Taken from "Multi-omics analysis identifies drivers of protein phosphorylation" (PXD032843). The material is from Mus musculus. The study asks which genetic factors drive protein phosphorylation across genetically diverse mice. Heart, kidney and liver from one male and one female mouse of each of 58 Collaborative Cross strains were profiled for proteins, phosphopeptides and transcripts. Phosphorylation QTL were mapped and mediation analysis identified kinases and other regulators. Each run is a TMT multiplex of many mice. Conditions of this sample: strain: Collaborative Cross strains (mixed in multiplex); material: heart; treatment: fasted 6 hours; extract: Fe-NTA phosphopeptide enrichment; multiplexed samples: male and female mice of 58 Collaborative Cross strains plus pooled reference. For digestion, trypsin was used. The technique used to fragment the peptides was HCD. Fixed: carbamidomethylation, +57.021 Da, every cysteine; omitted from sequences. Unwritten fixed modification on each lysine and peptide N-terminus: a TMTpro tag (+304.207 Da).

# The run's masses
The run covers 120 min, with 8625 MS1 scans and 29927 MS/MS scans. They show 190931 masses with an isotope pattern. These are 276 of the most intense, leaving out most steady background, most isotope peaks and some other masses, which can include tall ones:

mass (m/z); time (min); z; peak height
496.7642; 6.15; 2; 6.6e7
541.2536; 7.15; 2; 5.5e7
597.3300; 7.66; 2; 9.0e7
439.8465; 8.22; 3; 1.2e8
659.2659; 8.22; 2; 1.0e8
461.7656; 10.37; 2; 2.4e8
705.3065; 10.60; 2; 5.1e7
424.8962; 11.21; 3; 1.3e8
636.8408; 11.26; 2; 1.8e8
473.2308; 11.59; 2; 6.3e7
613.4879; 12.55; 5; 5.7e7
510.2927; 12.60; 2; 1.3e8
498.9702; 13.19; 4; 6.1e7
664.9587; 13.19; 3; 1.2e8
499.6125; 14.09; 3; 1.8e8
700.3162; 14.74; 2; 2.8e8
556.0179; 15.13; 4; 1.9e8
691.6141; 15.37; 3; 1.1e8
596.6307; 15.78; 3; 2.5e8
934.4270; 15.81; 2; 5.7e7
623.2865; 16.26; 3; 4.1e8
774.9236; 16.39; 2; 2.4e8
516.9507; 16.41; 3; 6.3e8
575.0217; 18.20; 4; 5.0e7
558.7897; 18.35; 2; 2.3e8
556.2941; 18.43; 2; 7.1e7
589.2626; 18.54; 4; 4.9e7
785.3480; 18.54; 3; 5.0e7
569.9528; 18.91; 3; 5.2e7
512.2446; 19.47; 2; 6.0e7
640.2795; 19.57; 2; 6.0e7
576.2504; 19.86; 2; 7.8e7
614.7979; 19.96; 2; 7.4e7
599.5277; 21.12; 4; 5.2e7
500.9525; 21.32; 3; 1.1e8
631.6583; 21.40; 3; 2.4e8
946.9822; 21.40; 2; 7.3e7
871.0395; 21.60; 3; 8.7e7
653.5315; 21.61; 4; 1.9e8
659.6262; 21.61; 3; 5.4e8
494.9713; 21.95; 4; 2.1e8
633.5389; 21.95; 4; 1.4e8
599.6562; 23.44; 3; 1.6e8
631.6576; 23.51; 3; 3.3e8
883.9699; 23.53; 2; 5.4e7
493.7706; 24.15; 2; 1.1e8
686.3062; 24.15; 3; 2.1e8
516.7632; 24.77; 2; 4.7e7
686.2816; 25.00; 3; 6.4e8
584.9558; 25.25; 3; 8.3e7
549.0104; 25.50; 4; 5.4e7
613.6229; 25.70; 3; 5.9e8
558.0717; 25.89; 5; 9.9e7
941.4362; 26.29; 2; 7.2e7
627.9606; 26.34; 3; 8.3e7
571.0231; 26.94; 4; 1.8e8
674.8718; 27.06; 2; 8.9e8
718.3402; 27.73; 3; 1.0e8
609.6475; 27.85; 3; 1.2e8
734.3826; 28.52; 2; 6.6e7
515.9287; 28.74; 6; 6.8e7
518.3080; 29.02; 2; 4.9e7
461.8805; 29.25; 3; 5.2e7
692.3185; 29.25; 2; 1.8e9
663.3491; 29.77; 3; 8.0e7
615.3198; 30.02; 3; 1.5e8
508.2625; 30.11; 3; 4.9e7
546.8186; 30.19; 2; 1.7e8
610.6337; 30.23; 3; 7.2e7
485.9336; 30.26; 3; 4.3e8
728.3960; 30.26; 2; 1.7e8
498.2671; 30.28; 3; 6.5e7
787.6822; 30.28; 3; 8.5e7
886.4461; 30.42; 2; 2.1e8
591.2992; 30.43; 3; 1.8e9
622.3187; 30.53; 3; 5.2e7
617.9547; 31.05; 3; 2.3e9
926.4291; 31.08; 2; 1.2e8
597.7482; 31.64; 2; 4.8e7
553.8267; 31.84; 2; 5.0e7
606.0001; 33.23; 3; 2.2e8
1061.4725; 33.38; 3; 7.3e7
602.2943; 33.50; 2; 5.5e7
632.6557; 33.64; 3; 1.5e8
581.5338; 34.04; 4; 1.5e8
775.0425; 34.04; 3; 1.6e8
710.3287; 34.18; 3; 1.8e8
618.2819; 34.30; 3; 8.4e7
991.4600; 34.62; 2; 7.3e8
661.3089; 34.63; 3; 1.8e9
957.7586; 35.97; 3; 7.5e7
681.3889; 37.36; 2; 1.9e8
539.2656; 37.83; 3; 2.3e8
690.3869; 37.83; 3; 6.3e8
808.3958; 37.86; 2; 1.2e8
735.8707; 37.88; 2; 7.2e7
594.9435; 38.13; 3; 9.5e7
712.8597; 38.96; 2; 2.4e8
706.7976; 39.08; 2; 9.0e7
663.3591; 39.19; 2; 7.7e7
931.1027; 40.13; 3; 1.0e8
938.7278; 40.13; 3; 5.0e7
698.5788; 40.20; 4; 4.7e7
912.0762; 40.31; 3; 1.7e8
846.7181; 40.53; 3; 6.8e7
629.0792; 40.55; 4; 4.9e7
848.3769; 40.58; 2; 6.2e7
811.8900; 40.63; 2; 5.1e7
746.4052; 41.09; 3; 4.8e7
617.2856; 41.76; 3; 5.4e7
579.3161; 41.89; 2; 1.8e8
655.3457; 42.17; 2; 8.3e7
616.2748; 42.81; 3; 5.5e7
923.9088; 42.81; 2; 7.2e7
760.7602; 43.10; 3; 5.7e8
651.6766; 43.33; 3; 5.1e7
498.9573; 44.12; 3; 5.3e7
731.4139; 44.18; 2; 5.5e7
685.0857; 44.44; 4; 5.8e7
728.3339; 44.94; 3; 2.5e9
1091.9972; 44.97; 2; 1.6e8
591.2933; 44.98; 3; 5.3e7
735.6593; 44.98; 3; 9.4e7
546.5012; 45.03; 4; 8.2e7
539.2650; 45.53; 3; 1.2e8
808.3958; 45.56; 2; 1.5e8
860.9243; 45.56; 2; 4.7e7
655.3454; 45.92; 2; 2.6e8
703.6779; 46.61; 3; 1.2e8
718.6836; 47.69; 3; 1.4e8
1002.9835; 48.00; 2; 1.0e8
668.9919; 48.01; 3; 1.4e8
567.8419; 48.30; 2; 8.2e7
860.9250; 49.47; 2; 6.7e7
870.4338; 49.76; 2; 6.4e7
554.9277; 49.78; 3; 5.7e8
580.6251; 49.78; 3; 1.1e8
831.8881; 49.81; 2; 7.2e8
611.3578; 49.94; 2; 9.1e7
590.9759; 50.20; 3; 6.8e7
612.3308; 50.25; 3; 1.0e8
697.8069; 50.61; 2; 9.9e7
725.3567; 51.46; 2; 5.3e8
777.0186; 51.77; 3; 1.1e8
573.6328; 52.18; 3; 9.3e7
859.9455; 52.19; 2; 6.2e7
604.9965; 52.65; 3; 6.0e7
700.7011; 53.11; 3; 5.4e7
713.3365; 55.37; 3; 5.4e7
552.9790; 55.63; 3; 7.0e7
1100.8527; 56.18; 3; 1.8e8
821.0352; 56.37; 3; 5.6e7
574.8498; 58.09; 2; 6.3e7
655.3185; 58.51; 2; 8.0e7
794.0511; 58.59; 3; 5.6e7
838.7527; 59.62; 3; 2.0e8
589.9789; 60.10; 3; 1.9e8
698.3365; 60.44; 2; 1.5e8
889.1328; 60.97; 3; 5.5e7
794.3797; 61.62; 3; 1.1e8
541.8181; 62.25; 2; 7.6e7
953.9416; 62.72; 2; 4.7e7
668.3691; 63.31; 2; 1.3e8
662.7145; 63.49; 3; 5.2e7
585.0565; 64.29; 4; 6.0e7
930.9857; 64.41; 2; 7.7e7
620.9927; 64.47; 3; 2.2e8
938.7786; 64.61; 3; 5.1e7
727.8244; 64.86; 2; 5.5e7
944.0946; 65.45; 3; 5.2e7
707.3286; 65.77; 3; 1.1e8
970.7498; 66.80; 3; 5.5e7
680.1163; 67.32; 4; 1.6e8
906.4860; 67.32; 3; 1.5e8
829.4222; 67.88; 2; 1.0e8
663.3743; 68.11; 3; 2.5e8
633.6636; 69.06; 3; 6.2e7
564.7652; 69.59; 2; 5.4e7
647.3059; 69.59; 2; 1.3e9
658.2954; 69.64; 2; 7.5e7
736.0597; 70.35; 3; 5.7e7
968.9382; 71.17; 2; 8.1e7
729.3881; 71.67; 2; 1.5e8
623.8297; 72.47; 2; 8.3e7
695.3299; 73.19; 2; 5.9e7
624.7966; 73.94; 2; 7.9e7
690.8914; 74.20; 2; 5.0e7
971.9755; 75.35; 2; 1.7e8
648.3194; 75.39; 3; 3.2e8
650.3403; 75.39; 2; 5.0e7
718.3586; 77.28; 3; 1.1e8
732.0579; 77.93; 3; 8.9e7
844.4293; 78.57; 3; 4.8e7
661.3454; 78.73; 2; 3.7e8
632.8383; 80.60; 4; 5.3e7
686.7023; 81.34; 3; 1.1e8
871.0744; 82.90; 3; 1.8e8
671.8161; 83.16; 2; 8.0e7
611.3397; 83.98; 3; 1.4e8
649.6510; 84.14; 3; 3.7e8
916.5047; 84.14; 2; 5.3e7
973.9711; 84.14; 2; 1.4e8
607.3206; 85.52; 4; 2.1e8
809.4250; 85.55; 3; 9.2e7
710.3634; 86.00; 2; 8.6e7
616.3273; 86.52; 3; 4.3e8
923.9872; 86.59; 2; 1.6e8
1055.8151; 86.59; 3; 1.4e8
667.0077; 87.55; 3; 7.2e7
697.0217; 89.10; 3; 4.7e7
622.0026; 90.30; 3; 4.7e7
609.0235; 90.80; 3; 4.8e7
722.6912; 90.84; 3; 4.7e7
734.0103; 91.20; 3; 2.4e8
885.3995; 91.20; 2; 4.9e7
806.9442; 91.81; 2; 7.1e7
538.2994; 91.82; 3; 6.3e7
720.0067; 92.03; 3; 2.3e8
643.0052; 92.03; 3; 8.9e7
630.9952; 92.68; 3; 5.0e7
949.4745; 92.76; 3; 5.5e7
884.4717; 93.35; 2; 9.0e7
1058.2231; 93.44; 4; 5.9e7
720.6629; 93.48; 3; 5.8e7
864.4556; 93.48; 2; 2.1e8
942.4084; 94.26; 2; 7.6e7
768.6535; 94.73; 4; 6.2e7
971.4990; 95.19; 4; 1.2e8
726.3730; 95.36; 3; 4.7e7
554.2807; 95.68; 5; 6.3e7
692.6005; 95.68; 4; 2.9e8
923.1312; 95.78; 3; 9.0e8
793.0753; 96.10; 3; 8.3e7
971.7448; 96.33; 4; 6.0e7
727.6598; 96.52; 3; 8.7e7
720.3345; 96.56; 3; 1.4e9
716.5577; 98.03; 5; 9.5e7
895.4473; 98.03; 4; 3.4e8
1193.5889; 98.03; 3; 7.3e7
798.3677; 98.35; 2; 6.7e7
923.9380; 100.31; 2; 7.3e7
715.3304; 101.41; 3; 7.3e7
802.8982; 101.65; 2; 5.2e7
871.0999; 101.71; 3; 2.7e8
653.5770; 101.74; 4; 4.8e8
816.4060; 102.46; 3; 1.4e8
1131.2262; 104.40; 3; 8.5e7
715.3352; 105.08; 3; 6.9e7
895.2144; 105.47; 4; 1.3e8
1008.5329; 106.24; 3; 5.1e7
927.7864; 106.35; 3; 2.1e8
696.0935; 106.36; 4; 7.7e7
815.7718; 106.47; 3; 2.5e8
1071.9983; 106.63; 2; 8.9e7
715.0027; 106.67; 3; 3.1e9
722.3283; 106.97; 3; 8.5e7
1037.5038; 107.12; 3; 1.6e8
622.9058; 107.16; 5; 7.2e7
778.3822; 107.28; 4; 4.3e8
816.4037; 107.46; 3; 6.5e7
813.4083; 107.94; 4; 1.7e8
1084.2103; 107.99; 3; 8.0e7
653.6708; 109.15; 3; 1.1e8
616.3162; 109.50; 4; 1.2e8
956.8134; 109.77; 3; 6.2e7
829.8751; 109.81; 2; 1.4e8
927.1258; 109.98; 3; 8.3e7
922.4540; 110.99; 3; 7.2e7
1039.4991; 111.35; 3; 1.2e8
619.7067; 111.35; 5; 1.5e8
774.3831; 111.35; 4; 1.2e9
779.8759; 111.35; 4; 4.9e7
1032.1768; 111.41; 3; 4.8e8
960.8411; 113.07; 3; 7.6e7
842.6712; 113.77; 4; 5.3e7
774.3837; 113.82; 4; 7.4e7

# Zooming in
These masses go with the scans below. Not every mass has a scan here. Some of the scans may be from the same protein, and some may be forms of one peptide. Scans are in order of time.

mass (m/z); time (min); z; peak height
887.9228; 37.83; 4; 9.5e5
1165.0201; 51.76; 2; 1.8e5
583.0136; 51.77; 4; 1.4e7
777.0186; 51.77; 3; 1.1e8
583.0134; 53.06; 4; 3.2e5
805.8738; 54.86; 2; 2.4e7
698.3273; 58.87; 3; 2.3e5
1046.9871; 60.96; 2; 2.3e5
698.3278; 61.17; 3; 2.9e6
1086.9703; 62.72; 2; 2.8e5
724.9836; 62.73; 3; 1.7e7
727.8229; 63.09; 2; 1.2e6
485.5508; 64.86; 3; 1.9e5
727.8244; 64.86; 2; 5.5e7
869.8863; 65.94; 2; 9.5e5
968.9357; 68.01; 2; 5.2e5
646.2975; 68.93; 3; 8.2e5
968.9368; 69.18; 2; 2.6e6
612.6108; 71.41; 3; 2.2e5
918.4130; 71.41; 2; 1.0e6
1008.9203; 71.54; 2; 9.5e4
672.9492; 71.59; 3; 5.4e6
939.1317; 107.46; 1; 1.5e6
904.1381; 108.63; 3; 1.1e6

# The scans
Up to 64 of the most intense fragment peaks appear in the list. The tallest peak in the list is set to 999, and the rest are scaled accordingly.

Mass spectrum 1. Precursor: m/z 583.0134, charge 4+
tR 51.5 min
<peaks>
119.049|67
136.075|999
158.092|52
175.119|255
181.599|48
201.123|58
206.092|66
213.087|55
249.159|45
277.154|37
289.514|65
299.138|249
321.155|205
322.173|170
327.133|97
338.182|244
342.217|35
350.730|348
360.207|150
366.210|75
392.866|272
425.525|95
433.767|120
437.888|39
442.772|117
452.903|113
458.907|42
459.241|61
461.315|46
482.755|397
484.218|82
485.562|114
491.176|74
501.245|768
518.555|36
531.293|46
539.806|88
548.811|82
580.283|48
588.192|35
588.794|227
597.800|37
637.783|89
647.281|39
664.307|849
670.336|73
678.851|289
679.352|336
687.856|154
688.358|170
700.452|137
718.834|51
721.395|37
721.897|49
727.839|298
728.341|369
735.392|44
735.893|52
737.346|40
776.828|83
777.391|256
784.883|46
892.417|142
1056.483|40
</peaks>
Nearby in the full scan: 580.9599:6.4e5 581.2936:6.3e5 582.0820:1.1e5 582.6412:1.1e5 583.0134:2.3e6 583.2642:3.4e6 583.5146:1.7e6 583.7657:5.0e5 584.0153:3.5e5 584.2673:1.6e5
Likeliest peptide: RRT[Phospho]PS[Phospho]PDYDLYYYR, 98%
Identified fragments:
136.075  immonium Y
158.092  y1-NH3
175.119  y1
213.087  internal PD
249.159  internal LY-CO
277.154  internal LY
299.138  internal YY-CO
321.155  y2-NH3
327.133  internal YY
338.182  y2
350.730  b3-H3PO4(2+)
425.525  b7(3+)
461.315  b1
482.755  b5-H3PO4(2+)
484.218  y3-NH3
491.176  internal PDYD
501.245  y3
588.794  b7-H3PO4(2+)
637.783  b7(2+)
647.281  y4-NH3
664.307  y4
700.452  b3-H3PO4
727.839  b9-H3PO4(2+)
728.341  b9-H3PO4(2+)+i
776.828  b9(2+)
777.391  y5
892.417  y6

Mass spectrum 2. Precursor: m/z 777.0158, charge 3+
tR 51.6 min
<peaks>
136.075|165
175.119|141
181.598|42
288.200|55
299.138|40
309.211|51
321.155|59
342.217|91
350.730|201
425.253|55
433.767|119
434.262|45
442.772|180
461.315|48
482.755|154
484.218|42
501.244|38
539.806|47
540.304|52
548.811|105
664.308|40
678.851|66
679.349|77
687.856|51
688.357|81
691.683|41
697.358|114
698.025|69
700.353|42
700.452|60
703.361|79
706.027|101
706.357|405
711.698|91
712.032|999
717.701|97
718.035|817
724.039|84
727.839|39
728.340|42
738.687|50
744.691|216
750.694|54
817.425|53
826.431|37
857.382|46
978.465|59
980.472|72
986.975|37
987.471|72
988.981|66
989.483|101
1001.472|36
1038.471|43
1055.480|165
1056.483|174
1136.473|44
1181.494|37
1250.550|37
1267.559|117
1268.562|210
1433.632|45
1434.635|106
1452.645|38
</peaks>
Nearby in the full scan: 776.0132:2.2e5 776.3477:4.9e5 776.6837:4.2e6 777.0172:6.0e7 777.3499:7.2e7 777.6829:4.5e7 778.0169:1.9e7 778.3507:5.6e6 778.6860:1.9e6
Same neutral mass as scan 1, at another charge and at about the same time. Shared peaks include that scan's b1, y1, y3 and y4.
Likeliest peptide: RRT[Phospho]PS[Phospho]PDYDLYYYR, 99%
Identified fragments:
136.075  immonium Y
175.119  y1
309.211  b2(2+)
321.155  y2-NH3
350.730  b3-H3PO4(2+)
461.315  b1
482.755  b5-H3PO4(2+)
484.218  y3-NH3
501.244  y3
664.308  y4
700.452  b3-H3PO4
727.839  b9-H3PO4(2+)
728.340  b9-H3PO4(2+)+i
1055.480  y7
1056.483  y7+i
1267.559  y9
1433.632  y11-H3PO4

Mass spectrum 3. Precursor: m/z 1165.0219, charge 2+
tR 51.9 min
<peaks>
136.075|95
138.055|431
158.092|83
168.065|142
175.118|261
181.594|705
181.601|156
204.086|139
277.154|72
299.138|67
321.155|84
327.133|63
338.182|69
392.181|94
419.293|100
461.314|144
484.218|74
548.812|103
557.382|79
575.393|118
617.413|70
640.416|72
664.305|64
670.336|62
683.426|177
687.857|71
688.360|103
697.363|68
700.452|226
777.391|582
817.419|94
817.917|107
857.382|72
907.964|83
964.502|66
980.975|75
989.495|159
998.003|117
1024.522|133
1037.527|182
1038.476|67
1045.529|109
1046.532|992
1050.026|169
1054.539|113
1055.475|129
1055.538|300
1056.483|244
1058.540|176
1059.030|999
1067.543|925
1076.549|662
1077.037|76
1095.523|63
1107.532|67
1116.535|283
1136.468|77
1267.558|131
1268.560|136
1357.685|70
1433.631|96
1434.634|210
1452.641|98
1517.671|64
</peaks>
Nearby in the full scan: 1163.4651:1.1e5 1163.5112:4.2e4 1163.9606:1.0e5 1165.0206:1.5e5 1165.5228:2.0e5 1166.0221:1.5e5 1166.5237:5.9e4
Same neutral mass as scan 2, in a different charge state and at about the same time. The peaks in common include that scan's b1, y1, y4, y7 and y9.
Likeliest peptide: RRT[Phospho]PS[Phospho]PDYDLYYYR, 99%
Identified fragments:
136.075  immonium Y
158.092  y1-NH3
175.118  y1
321.155  y2-NH3
338.182  y2
461.314  b1
484.218  y3-NH3
617.413  b2
664.305  y4
700.452  b3-H3PO4
777.391  y5
964.502  b5-H3PO4
1055.475  y7
1267.558  y9
1268.560  y9+i
1433.631  y11-H3PO4

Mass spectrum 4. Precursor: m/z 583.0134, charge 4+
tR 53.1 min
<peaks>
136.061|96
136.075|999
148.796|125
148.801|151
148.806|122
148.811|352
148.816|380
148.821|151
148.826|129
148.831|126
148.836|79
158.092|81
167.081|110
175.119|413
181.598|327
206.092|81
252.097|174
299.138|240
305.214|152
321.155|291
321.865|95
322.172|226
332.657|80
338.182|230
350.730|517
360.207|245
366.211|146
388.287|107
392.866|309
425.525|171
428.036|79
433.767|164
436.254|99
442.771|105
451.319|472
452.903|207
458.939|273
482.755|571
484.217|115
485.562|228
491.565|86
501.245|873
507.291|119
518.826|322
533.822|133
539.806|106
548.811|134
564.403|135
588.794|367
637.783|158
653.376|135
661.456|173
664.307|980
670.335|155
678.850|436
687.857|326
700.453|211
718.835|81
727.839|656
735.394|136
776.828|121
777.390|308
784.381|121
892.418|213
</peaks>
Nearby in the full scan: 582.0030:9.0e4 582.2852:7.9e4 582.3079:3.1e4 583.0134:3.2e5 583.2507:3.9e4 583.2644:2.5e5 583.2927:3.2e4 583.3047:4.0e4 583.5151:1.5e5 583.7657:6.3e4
Same precursor as scan 1, but 2 min later. Recurring here: scan 1's b7(3+), b9(2+), y1, y2, y3, y4, y5 and y6.
Likeliest peptide: RRT[Phospho]PS[Phospho]PDYDLYYYR, 99%
Identified fragments:
136.075  immonium Y
158.092  y1-NH3
175.119  y1
305.214  whole tag
321.155  y2-NH3
332.657  y4(2+)
338.182  y2
350.730  b3-H3PO4(2+)
425.525  b7(3+)
482.755  b5-H3PO4(2+)
484.217  y3-NH3
501.245  y3
588.794  b7-H3PO4(2+)
637.783  b7(2+)
664.307  y4
700.453  b3-H3PO4
727.839  b9-H3PO4(2+)
776.828  b9(2+)
777.390  y5
784.381  b10-H3PO4(2+)
892.418  y6

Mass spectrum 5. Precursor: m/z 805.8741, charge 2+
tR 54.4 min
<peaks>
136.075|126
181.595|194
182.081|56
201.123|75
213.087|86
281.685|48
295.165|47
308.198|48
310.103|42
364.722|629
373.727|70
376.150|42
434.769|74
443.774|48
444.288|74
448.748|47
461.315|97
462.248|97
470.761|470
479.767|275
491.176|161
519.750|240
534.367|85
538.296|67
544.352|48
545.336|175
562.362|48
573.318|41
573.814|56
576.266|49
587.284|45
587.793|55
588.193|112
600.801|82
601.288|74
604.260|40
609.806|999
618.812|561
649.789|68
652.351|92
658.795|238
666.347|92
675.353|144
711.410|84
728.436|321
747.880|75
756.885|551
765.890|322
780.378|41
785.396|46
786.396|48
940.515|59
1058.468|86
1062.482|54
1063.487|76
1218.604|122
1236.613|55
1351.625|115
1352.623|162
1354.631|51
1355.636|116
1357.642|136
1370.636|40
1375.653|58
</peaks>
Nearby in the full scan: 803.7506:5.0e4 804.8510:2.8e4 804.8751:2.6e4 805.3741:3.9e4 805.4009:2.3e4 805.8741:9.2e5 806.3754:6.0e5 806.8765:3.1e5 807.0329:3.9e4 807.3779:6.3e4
Likeliest peptide: RTPS[Phospho]PDYDLY, 99%
Identified fragments:
136.075  immonium Y
182.081  y1
213.087  internal PD
295.165  y2
376.150  internal PDY
461.315  b1
470.761  b6-H3PO4(2+)
491.176  internal PDYD
519.750  b6(2+)
534.367  a2
544.352  b2-H2O
545.336  b2-NH3
562.362  b2
604.260  internal PDYDL
609.806  b8-H3PO4(2+)
649.789  b8-H2O(2+)
658.795  b8(2+)
666.347  b9-H3PO4(2+)
728.436  b4-H3PO4
756.885  prec-H3PO4(2+)
940.515  b6-H3PO4
1218.604  b8-H3PO4

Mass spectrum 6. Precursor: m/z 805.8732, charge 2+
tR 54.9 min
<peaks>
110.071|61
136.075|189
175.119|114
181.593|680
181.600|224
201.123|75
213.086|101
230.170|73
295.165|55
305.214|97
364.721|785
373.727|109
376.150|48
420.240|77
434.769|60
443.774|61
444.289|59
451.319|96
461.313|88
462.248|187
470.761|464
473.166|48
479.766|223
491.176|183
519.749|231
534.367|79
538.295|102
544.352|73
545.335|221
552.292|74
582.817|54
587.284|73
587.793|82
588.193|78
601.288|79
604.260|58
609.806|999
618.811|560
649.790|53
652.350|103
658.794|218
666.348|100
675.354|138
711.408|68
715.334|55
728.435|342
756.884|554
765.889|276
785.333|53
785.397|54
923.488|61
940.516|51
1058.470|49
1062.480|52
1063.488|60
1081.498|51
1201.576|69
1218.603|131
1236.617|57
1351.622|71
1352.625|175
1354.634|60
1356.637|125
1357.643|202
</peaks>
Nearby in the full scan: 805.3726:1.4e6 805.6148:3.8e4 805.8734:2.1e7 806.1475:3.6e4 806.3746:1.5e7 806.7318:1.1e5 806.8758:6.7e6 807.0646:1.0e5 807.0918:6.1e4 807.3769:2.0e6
Same precursor as scan 5. Recurring here: scan 5's b1, b6(2+), b8(2+) and y2.
Likeliest peptide: RTPS[Phospho]PDYDLY, 98%
Identified fragments:
136.075  immonium Y
213.086  internal PD
295.165  y2
305.214  whole tag
376.150  internal PDY
461.313  b1
470.761  b6-H3PO4(2+)
491.176  internal PDYD
519.749  b6(2+)
534.367  a2
544.352  b2-H2O
545.335  b2-NH3
552.292  b7-H3PO4(2+)
604.260  internal PDYDL
609.806  b8-H3PO4(2+)
649.790  b8-H2O(2+)
658.794  b8(2+)
666.348  b9-H3PO4(2+)
715.334  b9(2+)
728.435  b4-H3PO4
756.884  prec-H3PO4(2+)
785.333  y6
940.516  b6-H3PO4
1218.603  b8-H3PO4

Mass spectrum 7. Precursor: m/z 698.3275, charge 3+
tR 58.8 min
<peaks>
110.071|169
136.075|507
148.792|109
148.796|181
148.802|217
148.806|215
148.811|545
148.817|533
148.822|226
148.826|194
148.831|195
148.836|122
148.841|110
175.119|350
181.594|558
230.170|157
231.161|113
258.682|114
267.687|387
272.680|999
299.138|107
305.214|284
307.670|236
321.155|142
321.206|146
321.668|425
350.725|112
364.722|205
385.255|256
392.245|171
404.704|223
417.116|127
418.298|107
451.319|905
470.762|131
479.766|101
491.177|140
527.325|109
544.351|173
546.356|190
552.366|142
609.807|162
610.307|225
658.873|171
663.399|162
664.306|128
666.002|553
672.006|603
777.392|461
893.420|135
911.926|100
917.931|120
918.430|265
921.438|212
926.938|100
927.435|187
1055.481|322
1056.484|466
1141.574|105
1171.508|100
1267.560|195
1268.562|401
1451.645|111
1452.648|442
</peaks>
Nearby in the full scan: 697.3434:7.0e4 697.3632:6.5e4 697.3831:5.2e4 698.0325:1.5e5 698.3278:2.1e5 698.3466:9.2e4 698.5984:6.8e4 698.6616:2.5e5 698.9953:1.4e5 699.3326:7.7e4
Against scan 1, the neutral mass is about 236.06 Da lighter. The peaks in common include that scan's y1, y4 and y5.
Likeliest peptide: RT[Phospho]PSPDYDLYYYR, 99%
Identified fragments:
136.075  immonium Y
175.119  y1
231.161  b1(2+)
272.680  b2-H3PO4(2+)
305.214  whole tag
321.155  y2-NH3
321.206  b3-H3PO4(2+)
321.668  b2(2+)
364.722  b4-H3PO4(2+)
404.704  b4-H2O(2+)
470.762  b6-H3PO4(2+)
491.177  internal PDYD
544.351  b2-H3PO4
609.807  b8-H3PO4(2+)
610.307  b8-H3PO4(2+)+i
664.306  y4
777.392  y5
1055.481  y7
1267.560  y9
1451.645  y11

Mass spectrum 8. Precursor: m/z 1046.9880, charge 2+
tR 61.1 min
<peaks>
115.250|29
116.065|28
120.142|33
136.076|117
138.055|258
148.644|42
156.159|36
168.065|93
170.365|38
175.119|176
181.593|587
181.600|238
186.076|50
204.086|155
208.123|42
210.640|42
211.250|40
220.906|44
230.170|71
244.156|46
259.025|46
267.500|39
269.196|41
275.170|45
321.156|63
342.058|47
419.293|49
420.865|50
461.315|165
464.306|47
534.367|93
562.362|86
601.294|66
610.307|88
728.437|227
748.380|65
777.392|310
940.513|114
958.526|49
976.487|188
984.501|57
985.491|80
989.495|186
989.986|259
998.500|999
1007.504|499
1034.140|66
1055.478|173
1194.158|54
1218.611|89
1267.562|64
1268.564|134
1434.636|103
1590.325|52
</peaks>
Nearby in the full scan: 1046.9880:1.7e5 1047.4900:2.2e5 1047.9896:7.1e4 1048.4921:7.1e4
Same neutral mass as scan 7, at another charge, but 2 min later. A modification may sit on another residue here, which would move the fragments between the two sites. Shared peaks include that scan's y1, y5, y7 and y9.
Likeliest peptide: RTPS[Phospho]PDYDLYYYR, 95%
Identified fragments:
136.076  immonium Y
175.119  y1
321.156  y2-NH3
461.315  b1
534.367  a2
562.362  b2
728.437  b4-H3PO4
777.392  y5
940.513  b6-H3PO4
1055.478  y7
1218.611  b8-H3PO4
1267.562  y9

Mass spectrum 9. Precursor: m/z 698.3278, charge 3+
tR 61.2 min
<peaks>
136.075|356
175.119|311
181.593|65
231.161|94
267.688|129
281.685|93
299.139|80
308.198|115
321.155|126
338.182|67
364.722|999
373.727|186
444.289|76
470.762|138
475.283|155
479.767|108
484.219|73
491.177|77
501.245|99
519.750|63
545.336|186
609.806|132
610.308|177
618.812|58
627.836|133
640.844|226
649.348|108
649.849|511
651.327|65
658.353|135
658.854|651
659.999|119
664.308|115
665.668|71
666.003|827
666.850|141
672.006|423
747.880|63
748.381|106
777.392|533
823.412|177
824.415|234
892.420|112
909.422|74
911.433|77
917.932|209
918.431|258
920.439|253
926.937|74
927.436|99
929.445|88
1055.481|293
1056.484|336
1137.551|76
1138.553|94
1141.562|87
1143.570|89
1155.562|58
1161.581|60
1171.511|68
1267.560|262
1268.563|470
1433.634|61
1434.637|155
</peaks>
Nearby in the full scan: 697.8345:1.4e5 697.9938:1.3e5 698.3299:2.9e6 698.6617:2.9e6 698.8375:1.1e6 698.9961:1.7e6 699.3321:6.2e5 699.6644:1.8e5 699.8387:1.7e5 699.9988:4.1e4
Same neutral mass as scan 8, in a different charge state and at about the same time. Shared peaks include scan 8's y1, y5, y7 and y9.
Likeliest peptide: RTPS[Phospho]PDYDLYYYR, 99%
Identified fragments:
136.075  immonium Y
175.119  y1
231.161  b1(2+)
281.685  b2(2+)
321.155  y2-NH3
338.182  y2
364.722  b4-H3PO4(2+)
470.762  b6-H3PO4(2+)
484.219  y3-NH3
491.177  internal PDYD
501.245  y3
519.750  b6(2+)
545.336  b2-NH3
609.806  b8-H3PO4(2+)
610.308  b8-H3PO4(2+)+i
664.308  y4
665.668  prec-H3PO4(3+)
747.880  b10-H3PO4(2+)
748.381  b10-H3PO4(2+)+i
777.392  y5
892.420  y6
1055.481  y7
1056.484  y7+i
1267.560  y9
1433.634  y11-H3PO4

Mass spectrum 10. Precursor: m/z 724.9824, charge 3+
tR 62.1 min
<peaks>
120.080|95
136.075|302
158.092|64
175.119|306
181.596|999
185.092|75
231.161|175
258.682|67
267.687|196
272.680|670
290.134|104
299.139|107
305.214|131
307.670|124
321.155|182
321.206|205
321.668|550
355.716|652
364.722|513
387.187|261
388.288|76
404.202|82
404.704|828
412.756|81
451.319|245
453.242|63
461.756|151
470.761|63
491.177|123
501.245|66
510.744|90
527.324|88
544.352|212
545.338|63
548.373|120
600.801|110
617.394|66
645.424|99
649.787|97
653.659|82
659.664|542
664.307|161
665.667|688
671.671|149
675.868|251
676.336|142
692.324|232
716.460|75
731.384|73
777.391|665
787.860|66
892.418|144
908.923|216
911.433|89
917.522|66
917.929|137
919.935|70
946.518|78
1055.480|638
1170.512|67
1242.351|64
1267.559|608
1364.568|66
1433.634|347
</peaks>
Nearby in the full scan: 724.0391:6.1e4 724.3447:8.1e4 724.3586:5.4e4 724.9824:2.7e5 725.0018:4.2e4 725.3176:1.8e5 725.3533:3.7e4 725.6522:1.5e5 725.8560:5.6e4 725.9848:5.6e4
Compared with scan 9, the neutral mass is about 79.96 Da heavier. Shared peaks include that scan's b1(2+), y1, y3, y4, y5, y6, y7 and y9. Moved by the same mass, divided by the ion's charge: that scan's b2(2+) to 321.668.
Likeliest peptide: RT[Phospho]PS[Phospho]PDYDLYYYR, 99%
Identified fragments:
136.075  immonium Y
158.092  y1-NH3
175.119  y1
231.161  b1(2+)
272.680  b2-H3PO4(2+)
305.214  whole tag
321.155  y2-NH3
321.206  b3-H3PO4(2+)
321.668  b2(2+)
404.704  b4-H3PO4(2+)
491.177  internal PDYD
501.245  y3
510.744  b6-H3PO4(2+)
544.352  b2-H3PO4
649.787  b8-H3PO4(2+)
664.307  y4
692.324  prec-H3PO4(3+)
777.391  y5
787.860  b10-H3PO4(2+)
892.418  y6
1055.480  y7
1170.512  y8
1267.559  y9
1433.634  y11-H3PO4

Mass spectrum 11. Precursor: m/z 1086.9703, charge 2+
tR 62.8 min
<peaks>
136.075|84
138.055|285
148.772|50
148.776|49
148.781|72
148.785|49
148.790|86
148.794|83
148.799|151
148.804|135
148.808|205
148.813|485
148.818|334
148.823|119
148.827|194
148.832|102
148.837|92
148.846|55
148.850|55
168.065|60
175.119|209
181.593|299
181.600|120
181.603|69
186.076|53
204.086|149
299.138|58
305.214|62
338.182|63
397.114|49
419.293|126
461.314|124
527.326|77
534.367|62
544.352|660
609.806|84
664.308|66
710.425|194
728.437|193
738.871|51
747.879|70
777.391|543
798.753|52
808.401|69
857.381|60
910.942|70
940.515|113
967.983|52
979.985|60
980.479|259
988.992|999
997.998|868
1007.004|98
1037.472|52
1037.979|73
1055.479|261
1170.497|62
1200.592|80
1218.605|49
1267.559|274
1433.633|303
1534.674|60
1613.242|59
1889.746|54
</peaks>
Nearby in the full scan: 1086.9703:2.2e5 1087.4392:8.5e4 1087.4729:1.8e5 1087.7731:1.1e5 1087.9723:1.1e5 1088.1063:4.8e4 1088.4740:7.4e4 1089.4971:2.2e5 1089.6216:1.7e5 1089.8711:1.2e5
Same neutral mass as scan 10, at another charge. Recurring here: scan 10's y1, y4, y5, y7, y8 and y9.
Likeliest peptide: RT[Phospho]PS[Phospho]PDYDLYYYR, 99%
Identified fragments:
136.075  immonium Y
175.119  y1
305.214  whole tag
338.182  y2
461.314  b1
544.352  b2-H3PO4
664.308  y4
777.391  y5
808.401  b4-H3PO4
1037.472  y7-H2O
1037.979  prec-H3PO4(2+)
1055.479  y7
1170.497  y8
1267.559  y9
1433.633  y11-H3PO4

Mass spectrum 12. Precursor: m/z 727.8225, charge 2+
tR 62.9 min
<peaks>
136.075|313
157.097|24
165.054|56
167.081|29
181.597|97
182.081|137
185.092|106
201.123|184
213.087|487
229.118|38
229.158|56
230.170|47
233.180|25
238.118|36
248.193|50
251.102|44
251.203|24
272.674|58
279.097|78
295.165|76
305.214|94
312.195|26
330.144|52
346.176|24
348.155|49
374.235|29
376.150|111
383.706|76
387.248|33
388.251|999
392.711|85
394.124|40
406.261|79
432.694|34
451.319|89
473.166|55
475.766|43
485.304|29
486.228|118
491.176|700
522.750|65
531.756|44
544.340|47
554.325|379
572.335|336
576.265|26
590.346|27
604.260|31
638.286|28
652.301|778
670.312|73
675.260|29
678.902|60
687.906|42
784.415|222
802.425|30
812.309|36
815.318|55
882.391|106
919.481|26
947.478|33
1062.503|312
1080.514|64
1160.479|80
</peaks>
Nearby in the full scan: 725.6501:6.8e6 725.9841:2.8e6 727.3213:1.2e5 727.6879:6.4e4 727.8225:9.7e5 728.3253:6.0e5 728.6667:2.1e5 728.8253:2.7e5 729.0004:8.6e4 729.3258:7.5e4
Likeliest peptide: T[Phospho]PSPDYDLY, 90% / TPS[Phospho]PDYDLY, 5%
Positional isomers that this scan does not fully resolve.
Identified fragments (best match):
136.075  immonium Y
182.081  y1
295.165  y2
305.214  whole tag
376.150  internal PDY
394.124  internal DYD
485.304  b2-H3PO4
486.228  b1
491.176  internal PDYD
572.335  b3-H3PO4
604.260  internal PDYDL
652.301  b3-H2O
670.312  b3
675.260  internal PSPDYD
784.415  b5-H3PO4
882.391  b5
947.478  b6-H3PO4
1062.503  b7-H3PO4
1160.479  b7

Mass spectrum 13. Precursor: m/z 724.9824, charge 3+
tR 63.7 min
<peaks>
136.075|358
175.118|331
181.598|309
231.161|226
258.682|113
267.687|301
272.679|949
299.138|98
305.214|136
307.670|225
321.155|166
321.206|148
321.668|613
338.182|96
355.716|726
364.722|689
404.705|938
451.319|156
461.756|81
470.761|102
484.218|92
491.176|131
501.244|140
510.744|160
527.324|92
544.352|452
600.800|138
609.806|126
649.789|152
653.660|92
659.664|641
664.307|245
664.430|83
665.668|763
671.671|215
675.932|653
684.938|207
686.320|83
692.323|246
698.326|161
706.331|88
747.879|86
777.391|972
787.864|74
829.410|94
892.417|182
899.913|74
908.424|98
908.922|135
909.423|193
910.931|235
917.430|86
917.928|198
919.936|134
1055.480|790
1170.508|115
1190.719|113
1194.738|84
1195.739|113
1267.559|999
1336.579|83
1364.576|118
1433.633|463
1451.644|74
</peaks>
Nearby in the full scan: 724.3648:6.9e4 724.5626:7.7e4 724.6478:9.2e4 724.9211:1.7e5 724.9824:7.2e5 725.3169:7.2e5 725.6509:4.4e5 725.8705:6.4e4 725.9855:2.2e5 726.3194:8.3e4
Same precursor as scan 10, but 2 min later. The peaks in common include that scan's y1, y3, y4, y5, y6, y7, y8 and y9.
Likeliest peptide: RT[Phospho]PS[Phospho]PDYDLYYYR, 99%
Identified fragments:
136.075  immonium Y
175.118  y1
231.161  b1(2+)
272.679  b2-H3PO4(2+)
305.214  whole tag
321.155  y2-NH3
321.206  b3-H3PO4(2+)
321.668  b2(2+)
338.182  y2
404.705  b4-H3PO4(2+)
484.218  y3-NH3
491.176  internal PDYD
501.244  y3
510.744  b6-H3PO4(2+)
544.352  b2-H3PO4
649.789  b8-H3PO4(2+)
664.307  y4
692.323  prec-H3PO4(3+)
706.331  b9-H3PO4(2+)
777.391  y5
787.864  b10-H3PO4(2+)
892.417  y6
1055.480  y7
1170.508  y8
1267.559  y9
1336.579  y10-H3PO4
1433.633  y11-H3PO4

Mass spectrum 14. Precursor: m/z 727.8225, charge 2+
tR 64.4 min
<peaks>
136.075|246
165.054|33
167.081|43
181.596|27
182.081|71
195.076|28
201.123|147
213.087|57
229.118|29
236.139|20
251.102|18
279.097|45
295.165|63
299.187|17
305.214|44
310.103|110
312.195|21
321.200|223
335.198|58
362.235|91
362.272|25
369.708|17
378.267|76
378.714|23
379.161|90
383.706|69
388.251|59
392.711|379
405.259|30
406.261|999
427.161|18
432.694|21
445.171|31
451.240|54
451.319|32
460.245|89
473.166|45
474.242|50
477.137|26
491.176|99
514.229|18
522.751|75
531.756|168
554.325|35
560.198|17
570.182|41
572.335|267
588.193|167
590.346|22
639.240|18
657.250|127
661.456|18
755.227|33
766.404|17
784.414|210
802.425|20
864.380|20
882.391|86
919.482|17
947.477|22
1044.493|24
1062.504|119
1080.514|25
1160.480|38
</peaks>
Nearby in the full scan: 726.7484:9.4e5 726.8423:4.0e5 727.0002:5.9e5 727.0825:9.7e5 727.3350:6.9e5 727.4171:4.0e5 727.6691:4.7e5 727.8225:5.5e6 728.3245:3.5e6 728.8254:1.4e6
The same precursor as scan 12, but 2 min later. A modification may sit on another residue here, which would move the fragments between the two sites. The peaks in common include that scan's b5, b7, y1 and y2.
Likeliest peptide: TPS[Phospho]PDYDLY, 99%
Identified fragments:
136.075  immonium Y
182.081  y1
201.123  internal DL-CO
213.087  internal PD
229.118  internal DL
251.102  internal DY-CO
279.097  internal DY
295.165  y2
305.214  whole tag
378.267  a1
406.261  b1
477.137  internal PS[Phospho]PD
491.176  internal PDYD
572.335  b3-H3PO4
755.227  internal PS[Phospho]PDYD
784.414  b5-H3PO4
864.380  b5-H2O
882.391  b5
947.477  b6-H3PO4
1062.504  b7-H3PO4
1160.480  b7

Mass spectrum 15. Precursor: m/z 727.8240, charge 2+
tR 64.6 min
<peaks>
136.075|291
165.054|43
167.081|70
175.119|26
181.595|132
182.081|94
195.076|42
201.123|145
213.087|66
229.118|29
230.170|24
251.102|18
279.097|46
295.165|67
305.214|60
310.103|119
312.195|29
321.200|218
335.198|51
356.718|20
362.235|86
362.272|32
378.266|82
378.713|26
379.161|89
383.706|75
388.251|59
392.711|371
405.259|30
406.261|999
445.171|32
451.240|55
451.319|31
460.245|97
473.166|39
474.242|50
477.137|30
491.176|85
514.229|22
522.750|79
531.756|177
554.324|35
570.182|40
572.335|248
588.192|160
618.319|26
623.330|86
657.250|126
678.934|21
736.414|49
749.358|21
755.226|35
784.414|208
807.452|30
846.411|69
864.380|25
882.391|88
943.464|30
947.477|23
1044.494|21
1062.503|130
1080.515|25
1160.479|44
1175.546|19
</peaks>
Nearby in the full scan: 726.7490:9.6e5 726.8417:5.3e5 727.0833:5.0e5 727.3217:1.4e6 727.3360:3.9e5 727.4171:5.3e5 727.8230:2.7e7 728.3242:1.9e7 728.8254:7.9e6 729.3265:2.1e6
The same precursor as scan 12, but 2 min later. A modification may sit on another residue here, which would move the fragments between the two sites. Recurring here: scan 12's b5, b7, y1 and y2.
Likeliest peptide: TPS[Phospho]PDYDLY, 99%
Identified fragments:
136.075  immonium Y
182.081  y1
201.123  internal DL-CO
213.087  internal PD
229.118  internal DL
251.102  internal DY-CO
279.097  internal DY
295.165  y2
305.214  whole tag
378.266  a1
406.261  b1
477.137  internal PS[Phospho]PD
491.176  internal PDYD
572.335  b3-H3PO4
749.358  b4-H2O
755.226  internal PS[Phospho]PDYD
784.414  b5-H3PO4
864.380  b5-H2O
882.391  b5
947.477  b6-H3PO4
1062.503  b7-H3PO4
1160.479  b7

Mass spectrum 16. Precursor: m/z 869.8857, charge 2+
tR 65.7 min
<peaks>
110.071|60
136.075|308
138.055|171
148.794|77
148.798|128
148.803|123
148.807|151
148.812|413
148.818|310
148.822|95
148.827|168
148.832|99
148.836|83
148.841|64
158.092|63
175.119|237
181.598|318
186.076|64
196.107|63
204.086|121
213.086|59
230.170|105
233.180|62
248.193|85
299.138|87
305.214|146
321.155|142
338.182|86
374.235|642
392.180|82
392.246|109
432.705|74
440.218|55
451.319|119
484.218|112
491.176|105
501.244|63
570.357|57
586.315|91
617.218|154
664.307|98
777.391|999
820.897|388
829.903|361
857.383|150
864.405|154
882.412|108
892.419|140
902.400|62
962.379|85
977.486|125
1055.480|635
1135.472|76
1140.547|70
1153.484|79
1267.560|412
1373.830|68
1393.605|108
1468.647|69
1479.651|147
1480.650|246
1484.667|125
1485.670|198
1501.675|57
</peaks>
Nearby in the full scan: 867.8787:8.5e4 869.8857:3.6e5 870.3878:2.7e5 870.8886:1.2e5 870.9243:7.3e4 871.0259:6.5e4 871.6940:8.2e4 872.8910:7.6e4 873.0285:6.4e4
Against scan 7, the neutral mass is about 354.20 Da lighter. Recurring here: scan 7's y1, y4, y5, y7 and y9.
Likeliest peptide: S[Phospho]PDYDLYYYR, 99%
Identified fragments:
136.075  immonium Y
158.092  y1-NH3
175.119  y1
213.086  internal PD
305.214  whole tag
321.155  y2-NH3
338.182  y2
392.180  internal YDL
440.218  internal LYY
484.218  y3-NH3
491.176  internal PDYD
501.244  y3
586.315  b3-H3PO4
664.307  y4
777.391  y5
820.897  prec-H3PO4(2+)
864.405  b5-H3PO4
892.419  y6
962.379  b5
977.486  b6-H3PO4
1055.480  y7
1140.547  b7-H3PO4
1153.484  y8-NH3
1267.560  y9

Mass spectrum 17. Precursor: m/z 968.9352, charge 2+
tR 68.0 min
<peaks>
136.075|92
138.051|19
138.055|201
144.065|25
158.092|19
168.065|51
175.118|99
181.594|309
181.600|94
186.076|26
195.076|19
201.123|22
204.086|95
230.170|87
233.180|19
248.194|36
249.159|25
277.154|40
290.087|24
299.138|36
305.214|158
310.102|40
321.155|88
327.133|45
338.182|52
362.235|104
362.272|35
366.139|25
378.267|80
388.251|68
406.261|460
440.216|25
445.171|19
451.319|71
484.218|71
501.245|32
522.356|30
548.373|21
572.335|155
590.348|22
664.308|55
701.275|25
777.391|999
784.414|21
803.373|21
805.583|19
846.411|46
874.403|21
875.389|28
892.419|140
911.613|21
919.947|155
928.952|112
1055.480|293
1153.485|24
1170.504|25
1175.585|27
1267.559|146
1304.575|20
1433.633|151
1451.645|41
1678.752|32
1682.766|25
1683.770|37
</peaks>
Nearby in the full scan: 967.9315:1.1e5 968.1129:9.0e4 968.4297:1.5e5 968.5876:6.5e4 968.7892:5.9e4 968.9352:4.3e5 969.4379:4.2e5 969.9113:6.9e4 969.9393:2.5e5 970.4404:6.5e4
Compared with scan 7, this peptide measures about 156.10 Da lighter. Shared peaks include scan 7's y1, y4, y5, y7 and y9.
Likeliest peptide: TPS[Phospho]PDYDLYYYR, 95%
Identified fragments:
136.075  immonium Y
158.092  y1-NH3
175.118  y1
249.159  internal LY-CO
277.154  internal LY
299.138  internal YY-CO
305.214  whole tag
321.155  y2-NH3
327.133  internal YY
338.182  y2
378.267  a1
406.261  b1
440.216  internal LYY
484.218  y3-NH3
501.245  y3
572.335  b3-H3PO4
664.308  y4
777.391  y5
784.414  b5-H3PO4
874.403  y6-H2O
875.389  y6-NH3
892.419  y6
919.947  prec-H3PO4(2+)
1055.480  y7
1153.485  y8-NH3
1170.504  y8
1175.585  b8-H3PO4
1267.559  y9
1433.633  y11-H3PO4

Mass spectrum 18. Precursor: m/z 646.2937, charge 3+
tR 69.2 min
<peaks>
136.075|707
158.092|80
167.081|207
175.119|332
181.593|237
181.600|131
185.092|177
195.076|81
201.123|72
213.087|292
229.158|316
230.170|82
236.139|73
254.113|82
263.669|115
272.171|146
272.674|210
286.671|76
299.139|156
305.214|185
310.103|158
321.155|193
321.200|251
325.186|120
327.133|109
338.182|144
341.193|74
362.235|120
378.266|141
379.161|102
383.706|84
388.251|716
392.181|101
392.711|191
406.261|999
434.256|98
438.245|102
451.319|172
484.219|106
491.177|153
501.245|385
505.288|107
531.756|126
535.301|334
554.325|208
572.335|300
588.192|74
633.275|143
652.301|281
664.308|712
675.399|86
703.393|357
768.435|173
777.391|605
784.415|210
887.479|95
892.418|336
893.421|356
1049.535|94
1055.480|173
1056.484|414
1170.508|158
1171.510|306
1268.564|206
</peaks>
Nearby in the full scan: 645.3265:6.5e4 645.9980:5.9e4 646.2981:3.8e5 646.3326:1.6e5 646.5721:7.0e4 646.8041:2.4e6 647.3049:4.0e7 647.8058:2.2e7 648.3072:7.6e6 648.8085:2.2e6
The same neutral mass as scan 17, in a different charge state. The peaks in common include scan 17's y1, y2, y3, y4, y5, y6, y7 and y8.
Likeliest peptide: TPS[Phospho]PDYDLYYYR, 70% / T[Phospho]PSPDYDLYYYR, 30%
Positional isomers that this scan does not fully resolve.
Identified fragments (best match):
136.075  immonium Y
158.092  y1-NH3
175.119  y1
185.092  internal PD-CO
213.087  internal PD
299.139  internal YY-CO
305.214  whole tag
321.155  y2-NH3
327.133  internal YY
338.182  y2
378.266  a1
392.181  internal YDL
406.261  b1
484.219  y3-NH3
491.177  internal PDYD
501.245  y3
572.335  b3-H3PO4
652.301  b3-H2O
664.308  y4
777.391  y5
784.415  b5-H3PO4
892.418  y6
893.421  y6+i
1055.480  y7
1170.508  y8

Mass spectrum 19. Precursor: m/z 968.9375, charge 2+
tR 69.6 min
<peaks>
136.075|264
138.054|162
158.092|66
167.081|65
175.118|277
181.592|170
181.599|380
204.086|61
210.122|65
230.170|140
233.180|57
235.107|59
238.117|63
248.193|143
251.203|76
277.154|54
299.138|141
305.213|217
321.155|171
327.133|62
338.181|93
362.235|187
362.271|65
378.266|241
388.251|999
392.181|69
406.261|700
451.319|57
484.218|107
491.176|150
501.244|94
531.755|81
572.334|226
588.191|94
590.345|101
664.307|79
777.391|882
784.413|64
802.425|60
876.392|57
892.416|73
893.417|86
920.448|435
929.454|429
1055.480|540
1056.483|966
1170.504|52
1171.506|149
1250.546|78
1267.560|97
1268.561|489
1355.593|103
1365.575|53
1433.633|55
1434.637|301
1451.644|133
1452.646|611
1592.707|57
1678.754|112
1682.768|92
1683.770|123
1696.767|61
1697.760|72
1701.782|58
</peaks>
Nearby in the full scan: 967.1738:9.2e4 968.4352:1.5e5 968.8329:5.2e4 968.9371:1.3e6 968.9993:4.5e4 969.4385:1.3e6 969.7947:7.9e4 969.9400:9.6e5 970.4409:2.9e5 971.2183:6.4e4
Same precursor as scan 17, but 2 min later. A modification may sit on another residue here, which would move the fragments between the two sites. Shared peaks include that scan's y2, y3, y4, y5, y6, y7, y8 and y9.
Likeliest peptide: T[Phospho]PSPDYDLYYYR, 50% / TPS[Phospho]PDYDLYYYR, 45%
Positional isomers that this scan does not fully resolve.
Identified fragments (best match):
136.075  immonium Y
158.092  y1-NH3
175.118  y1
305.213  whole tag
321.155  y2-NH3
338.181  y2
392.181  internal YDL
484.218  y3-NH3
491.176  internal PDYD
501.244  y3
572.334  b3-H3PO4
664.307  y4
777.391  y5
784.413  b5-H3PO4
892.416  y6
1055.480  y7
1170.504  y8
1267.560  y9
1433.633  y11-H2O
1451.644  y11

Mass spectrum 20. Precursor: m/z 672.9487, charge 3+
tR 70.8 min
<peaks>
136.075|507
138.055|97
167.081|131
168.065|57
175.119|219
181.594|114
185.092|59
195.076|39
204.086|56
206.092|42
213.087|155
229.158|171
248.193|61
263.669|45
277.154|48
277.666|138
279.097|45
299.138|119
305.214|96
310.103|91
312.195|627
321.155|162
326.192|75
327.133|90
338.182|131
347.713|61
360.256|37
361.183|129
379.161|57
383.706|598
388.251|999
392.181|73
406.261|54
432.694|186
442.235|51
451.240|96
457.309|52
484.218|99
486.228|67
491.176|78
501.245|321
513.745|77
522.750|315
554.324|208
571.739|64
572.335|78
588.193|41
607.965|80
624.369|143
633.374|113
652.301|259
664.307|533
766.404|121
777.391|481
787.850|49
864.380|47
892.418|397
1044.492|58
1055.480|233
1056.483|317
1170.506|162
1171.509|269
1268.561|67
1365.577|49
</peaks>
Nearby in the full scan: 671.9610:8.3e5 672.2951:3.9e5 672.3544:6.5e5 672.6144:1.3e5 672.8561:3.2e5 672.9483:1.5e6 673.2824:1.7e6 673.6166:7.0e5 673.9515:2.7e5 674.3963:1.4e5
Relative to scan 17, this peptide measures about 79.97 Da heavier. Recurring here: that scan's y1, y2, y3, y4, y5, y6, y7 and y8. Moved by the same mass: scan 17's b1 to 486.228.
Likeliest peptide: T[Phospho]PS[Phospho]PDYDLYYYR, 99%
Identified fragments:
136.075  immonium Y
175.119  y1
305.214  whole tag
321.155  y2-NH3
338.182  y2
392.181  internal YDL
484.218  y3-NH3
486.228  b1
491.176  internal PDYD
501.245  y3
652.301  b3-H3PO4
664.307  y4
777.391  y5
864.380  b5-H3PO4
892.418  y6
1055.480  y7
1170.506  y8

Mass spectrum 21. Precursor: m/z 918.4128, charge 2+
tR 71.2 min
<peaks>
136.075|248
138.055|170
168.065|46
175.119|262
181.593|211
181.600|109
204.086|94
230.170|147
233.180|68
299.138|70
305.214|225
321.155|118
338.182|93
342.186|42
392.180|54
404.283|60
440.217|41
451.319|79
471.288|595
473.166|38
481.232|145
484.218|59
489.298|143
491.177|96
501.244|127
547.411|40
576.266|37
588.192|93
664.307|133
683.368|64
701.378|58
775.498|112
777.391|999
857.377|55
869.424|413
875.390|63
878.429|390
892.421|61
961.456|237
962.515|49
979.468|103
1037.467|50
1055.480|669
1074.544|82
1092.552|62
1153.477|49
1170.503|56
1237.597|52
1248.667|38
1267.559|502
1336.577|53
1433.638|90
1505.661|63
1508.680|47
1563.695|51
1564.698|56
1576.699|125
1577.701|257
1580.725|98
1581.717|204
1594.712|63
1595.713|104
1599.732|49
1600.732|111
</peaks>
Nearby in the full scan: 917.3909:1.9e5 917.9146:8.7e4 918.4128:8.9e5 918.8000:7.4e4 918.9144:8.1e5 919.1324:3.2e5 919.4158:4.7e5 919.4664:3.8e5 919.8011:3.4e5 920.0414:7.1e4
Relative to scan 16, the neutral mass is about 97.05 Da heavier. Shared peaks include that scan's y1, y2, y3, y4, y5, y6, y7 and y9.
Likeliest peptide: PS[Phospho]PDYDLYYYR, 99%
Identified fragments:
136.075  immonium Y
175.119  y1
305.214  whole tag
321.155  y2-NH3
338.182  y2
392.180  internal YDL
440.217  internal LYY
471.288  b2-H3PO4
484.218  y3-NH3
491.177  internal PDYD
501.244  y3
664.307  y4
683.368  b4-H3PO4
777.391  y5
869.424  prec-H3PO4(2+)
875.390  y6-NH3
892.421  y6
961.456  b6-H3PO4
1037.467  y7-H2O
1055.480  y7
1074.544  b7-H3PO4
1153.477  y8-NH3
1170.503  y8
1237.597  b8-H3PO4
1267.559  y9
1336.577  y10-H3PO4

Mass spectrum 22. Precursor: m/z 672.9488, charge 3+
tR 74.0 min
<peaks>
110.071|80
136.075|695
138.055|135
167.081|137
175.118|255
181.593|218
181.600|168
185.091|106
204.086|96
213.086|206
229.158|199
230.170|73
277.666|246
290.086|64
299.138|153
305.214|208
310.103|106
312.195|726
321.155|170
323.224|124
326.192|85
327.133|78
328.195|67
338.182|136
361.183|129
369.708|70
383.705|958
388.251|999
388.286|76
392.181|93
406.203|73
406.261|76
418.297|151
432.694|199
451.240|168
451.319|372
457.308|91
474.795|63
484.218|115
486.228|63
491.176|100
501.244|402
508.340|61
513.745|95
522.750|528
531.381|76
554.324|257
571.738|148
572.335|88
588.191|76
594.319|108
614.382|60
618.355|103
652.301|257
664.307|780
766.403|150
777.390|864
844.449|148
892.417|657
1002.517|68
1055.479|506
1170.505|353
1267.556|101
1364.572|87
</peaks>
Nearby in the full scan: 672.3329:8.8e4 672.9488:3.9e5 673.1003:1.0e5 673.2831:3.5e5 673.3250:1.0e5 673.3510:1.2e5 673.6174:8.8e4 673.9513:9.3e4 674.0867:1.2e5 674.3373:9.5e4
The same precursor as scan 20, but 3 min later. Recurring here: scan 20's y1, y2, y3, y4, y5, y6, y7 and y8.
Likeliest peptide: T[Phospho]PS[Phospho]PDYDLYYYR, 99%
Identified fragments:
136.075  immonium Y
175.118  y1
305.214  whole tag
321.155  y2-NH3
338.182  y2
392.181  internal YDL
484.218  y3-NH3
486.228  b1
491.176  internal PDYD
501.244  y3
652.301  b3-H3PO4
664.307  y4
777.390  y5
892.417  y6
1055.479  y7
1170.505  y8
1267.556  y9

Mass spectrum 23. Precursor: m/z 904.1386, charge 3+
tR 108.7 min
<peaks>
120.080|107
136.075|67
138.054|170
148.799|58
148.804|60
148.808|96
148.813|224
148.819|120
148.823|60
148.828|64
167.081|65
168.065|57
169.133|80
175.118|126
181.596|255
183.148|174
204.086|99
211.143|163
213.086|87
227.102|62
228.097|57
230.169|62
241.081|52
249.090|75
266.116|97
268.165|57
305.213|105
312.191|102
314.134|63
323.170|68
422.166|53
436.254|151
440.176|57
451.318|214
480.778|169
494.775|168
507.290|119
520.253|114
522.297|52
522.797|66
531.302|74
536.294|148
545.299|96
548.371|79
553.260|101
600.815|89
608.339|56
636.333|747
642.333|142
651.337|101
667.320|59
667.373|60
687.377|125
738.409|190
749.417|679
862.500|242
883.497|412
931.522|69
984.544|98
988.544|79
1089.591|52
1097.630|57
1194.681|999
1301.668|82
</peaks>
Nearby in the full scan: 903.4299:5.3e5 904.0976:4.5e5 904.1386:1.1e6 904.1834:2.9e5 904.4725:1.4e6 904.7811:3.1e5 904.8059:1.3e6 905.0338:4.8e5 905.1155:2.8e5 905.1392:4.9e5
Likeliest peptide: MAEILS[Phospho]GTETVPLTPVAQEALR, 95%
Identified fragments:
175.118  y1
183.148  internal PL-CO
211.143  internal PL
268.165  internal PVA
305.213  whole tag
312.191  internal PLT
436.254  b1
507.290  b2
608.339  a3
636.333  b3
687.377  y6
749.417  b4
862.500  b5
883.497  y8
931.522  b6-H3PO4
984.544  y9
988.544  b7-H3PO4
1089.591  b8-H3PO4
1097.630  y10
1194.681  y11

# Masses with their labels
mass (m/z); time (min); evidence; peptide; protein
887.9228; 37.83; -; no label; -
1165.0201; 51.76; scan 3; RRT[Phospho]PS[Phospho]PDYDLYYYR; Ttn
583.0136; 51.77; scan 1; RRT[Phospho]PS[Phospho]PDYDLYYYR; Ttn
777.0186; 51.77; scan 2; RRT[Phospho]PS[Phospho]PDYDLYYYR; Ttn
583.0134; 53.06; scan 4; RRT[Phospho]PS[Phospho]PDYDLYYYR; Ttn
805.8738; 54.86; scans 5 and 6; RTPS[Phospho]PDYDLY; Ttn
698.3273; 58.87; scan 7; RT[Phospho]PSPDYDLYYYR; Ttn
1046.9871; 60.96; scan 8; RTPS[Phospho]PDYDLYYYR; Ttn
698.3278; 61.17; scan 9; RTPS[Phospho]PDYDLYYYR; Ttn
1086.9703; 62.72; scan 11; RT[Phospho]PS[Phospho]PDYDLYYYR; Ttn
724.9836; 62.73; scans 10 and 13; RT[Phospho]PS[Phospho]PDYDLYYYR; Ttn
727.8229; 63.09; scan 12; T[Phospho]PSPDYDLY (site uncertain); Ttn
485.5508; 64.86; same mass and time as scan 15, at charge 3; TPS[Phospho]PDYDLY; Ttn
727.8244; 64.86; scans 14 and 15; TPS[Phospho]PDYDLY; Ttn
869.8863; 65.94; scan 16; S[Phospho]PDYDLYYYR; Ttn
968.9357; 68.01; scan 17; TPS[Phospho]PDYDLYYYR; Ttn
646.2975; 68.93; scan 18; TPS[Phospho]PDYDLYYYR (site uncertain); Ttn
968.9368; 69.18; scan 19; T[Phospho]PSPDYDLYYYR (site uncertain); Ttn
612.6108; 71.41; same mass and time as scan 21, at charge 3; PS[Phospho]PDYDLYYYR; Ttn
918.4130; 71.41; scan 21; PS[Phospho]PDYDLYYYR; Ttn
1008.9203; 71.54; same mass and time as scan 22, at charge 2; T[Phospho]PS[Phospho]PDYDLYYYR; Ttn
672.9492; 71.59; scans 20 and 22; T[Phospho]PS[Phospho]PDYDLYYYR; Ttn
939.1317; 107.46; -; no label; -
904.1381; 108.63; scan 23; MAEILS[Phospho]GTETVPLTPVAQEALR; Ttn

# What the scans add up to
- Scans 1, 2, 3, 4, 5, 6, 7, 8, 9, 10, 11, 12, 13, 14, 15, 16, 17, 18, 19, 20, 21, 22 and 23: 8 peptides of Titin (Ttn, A2ASS6). These scans cover residues 33703-33724 and 33857-33870 of its 35213 residues.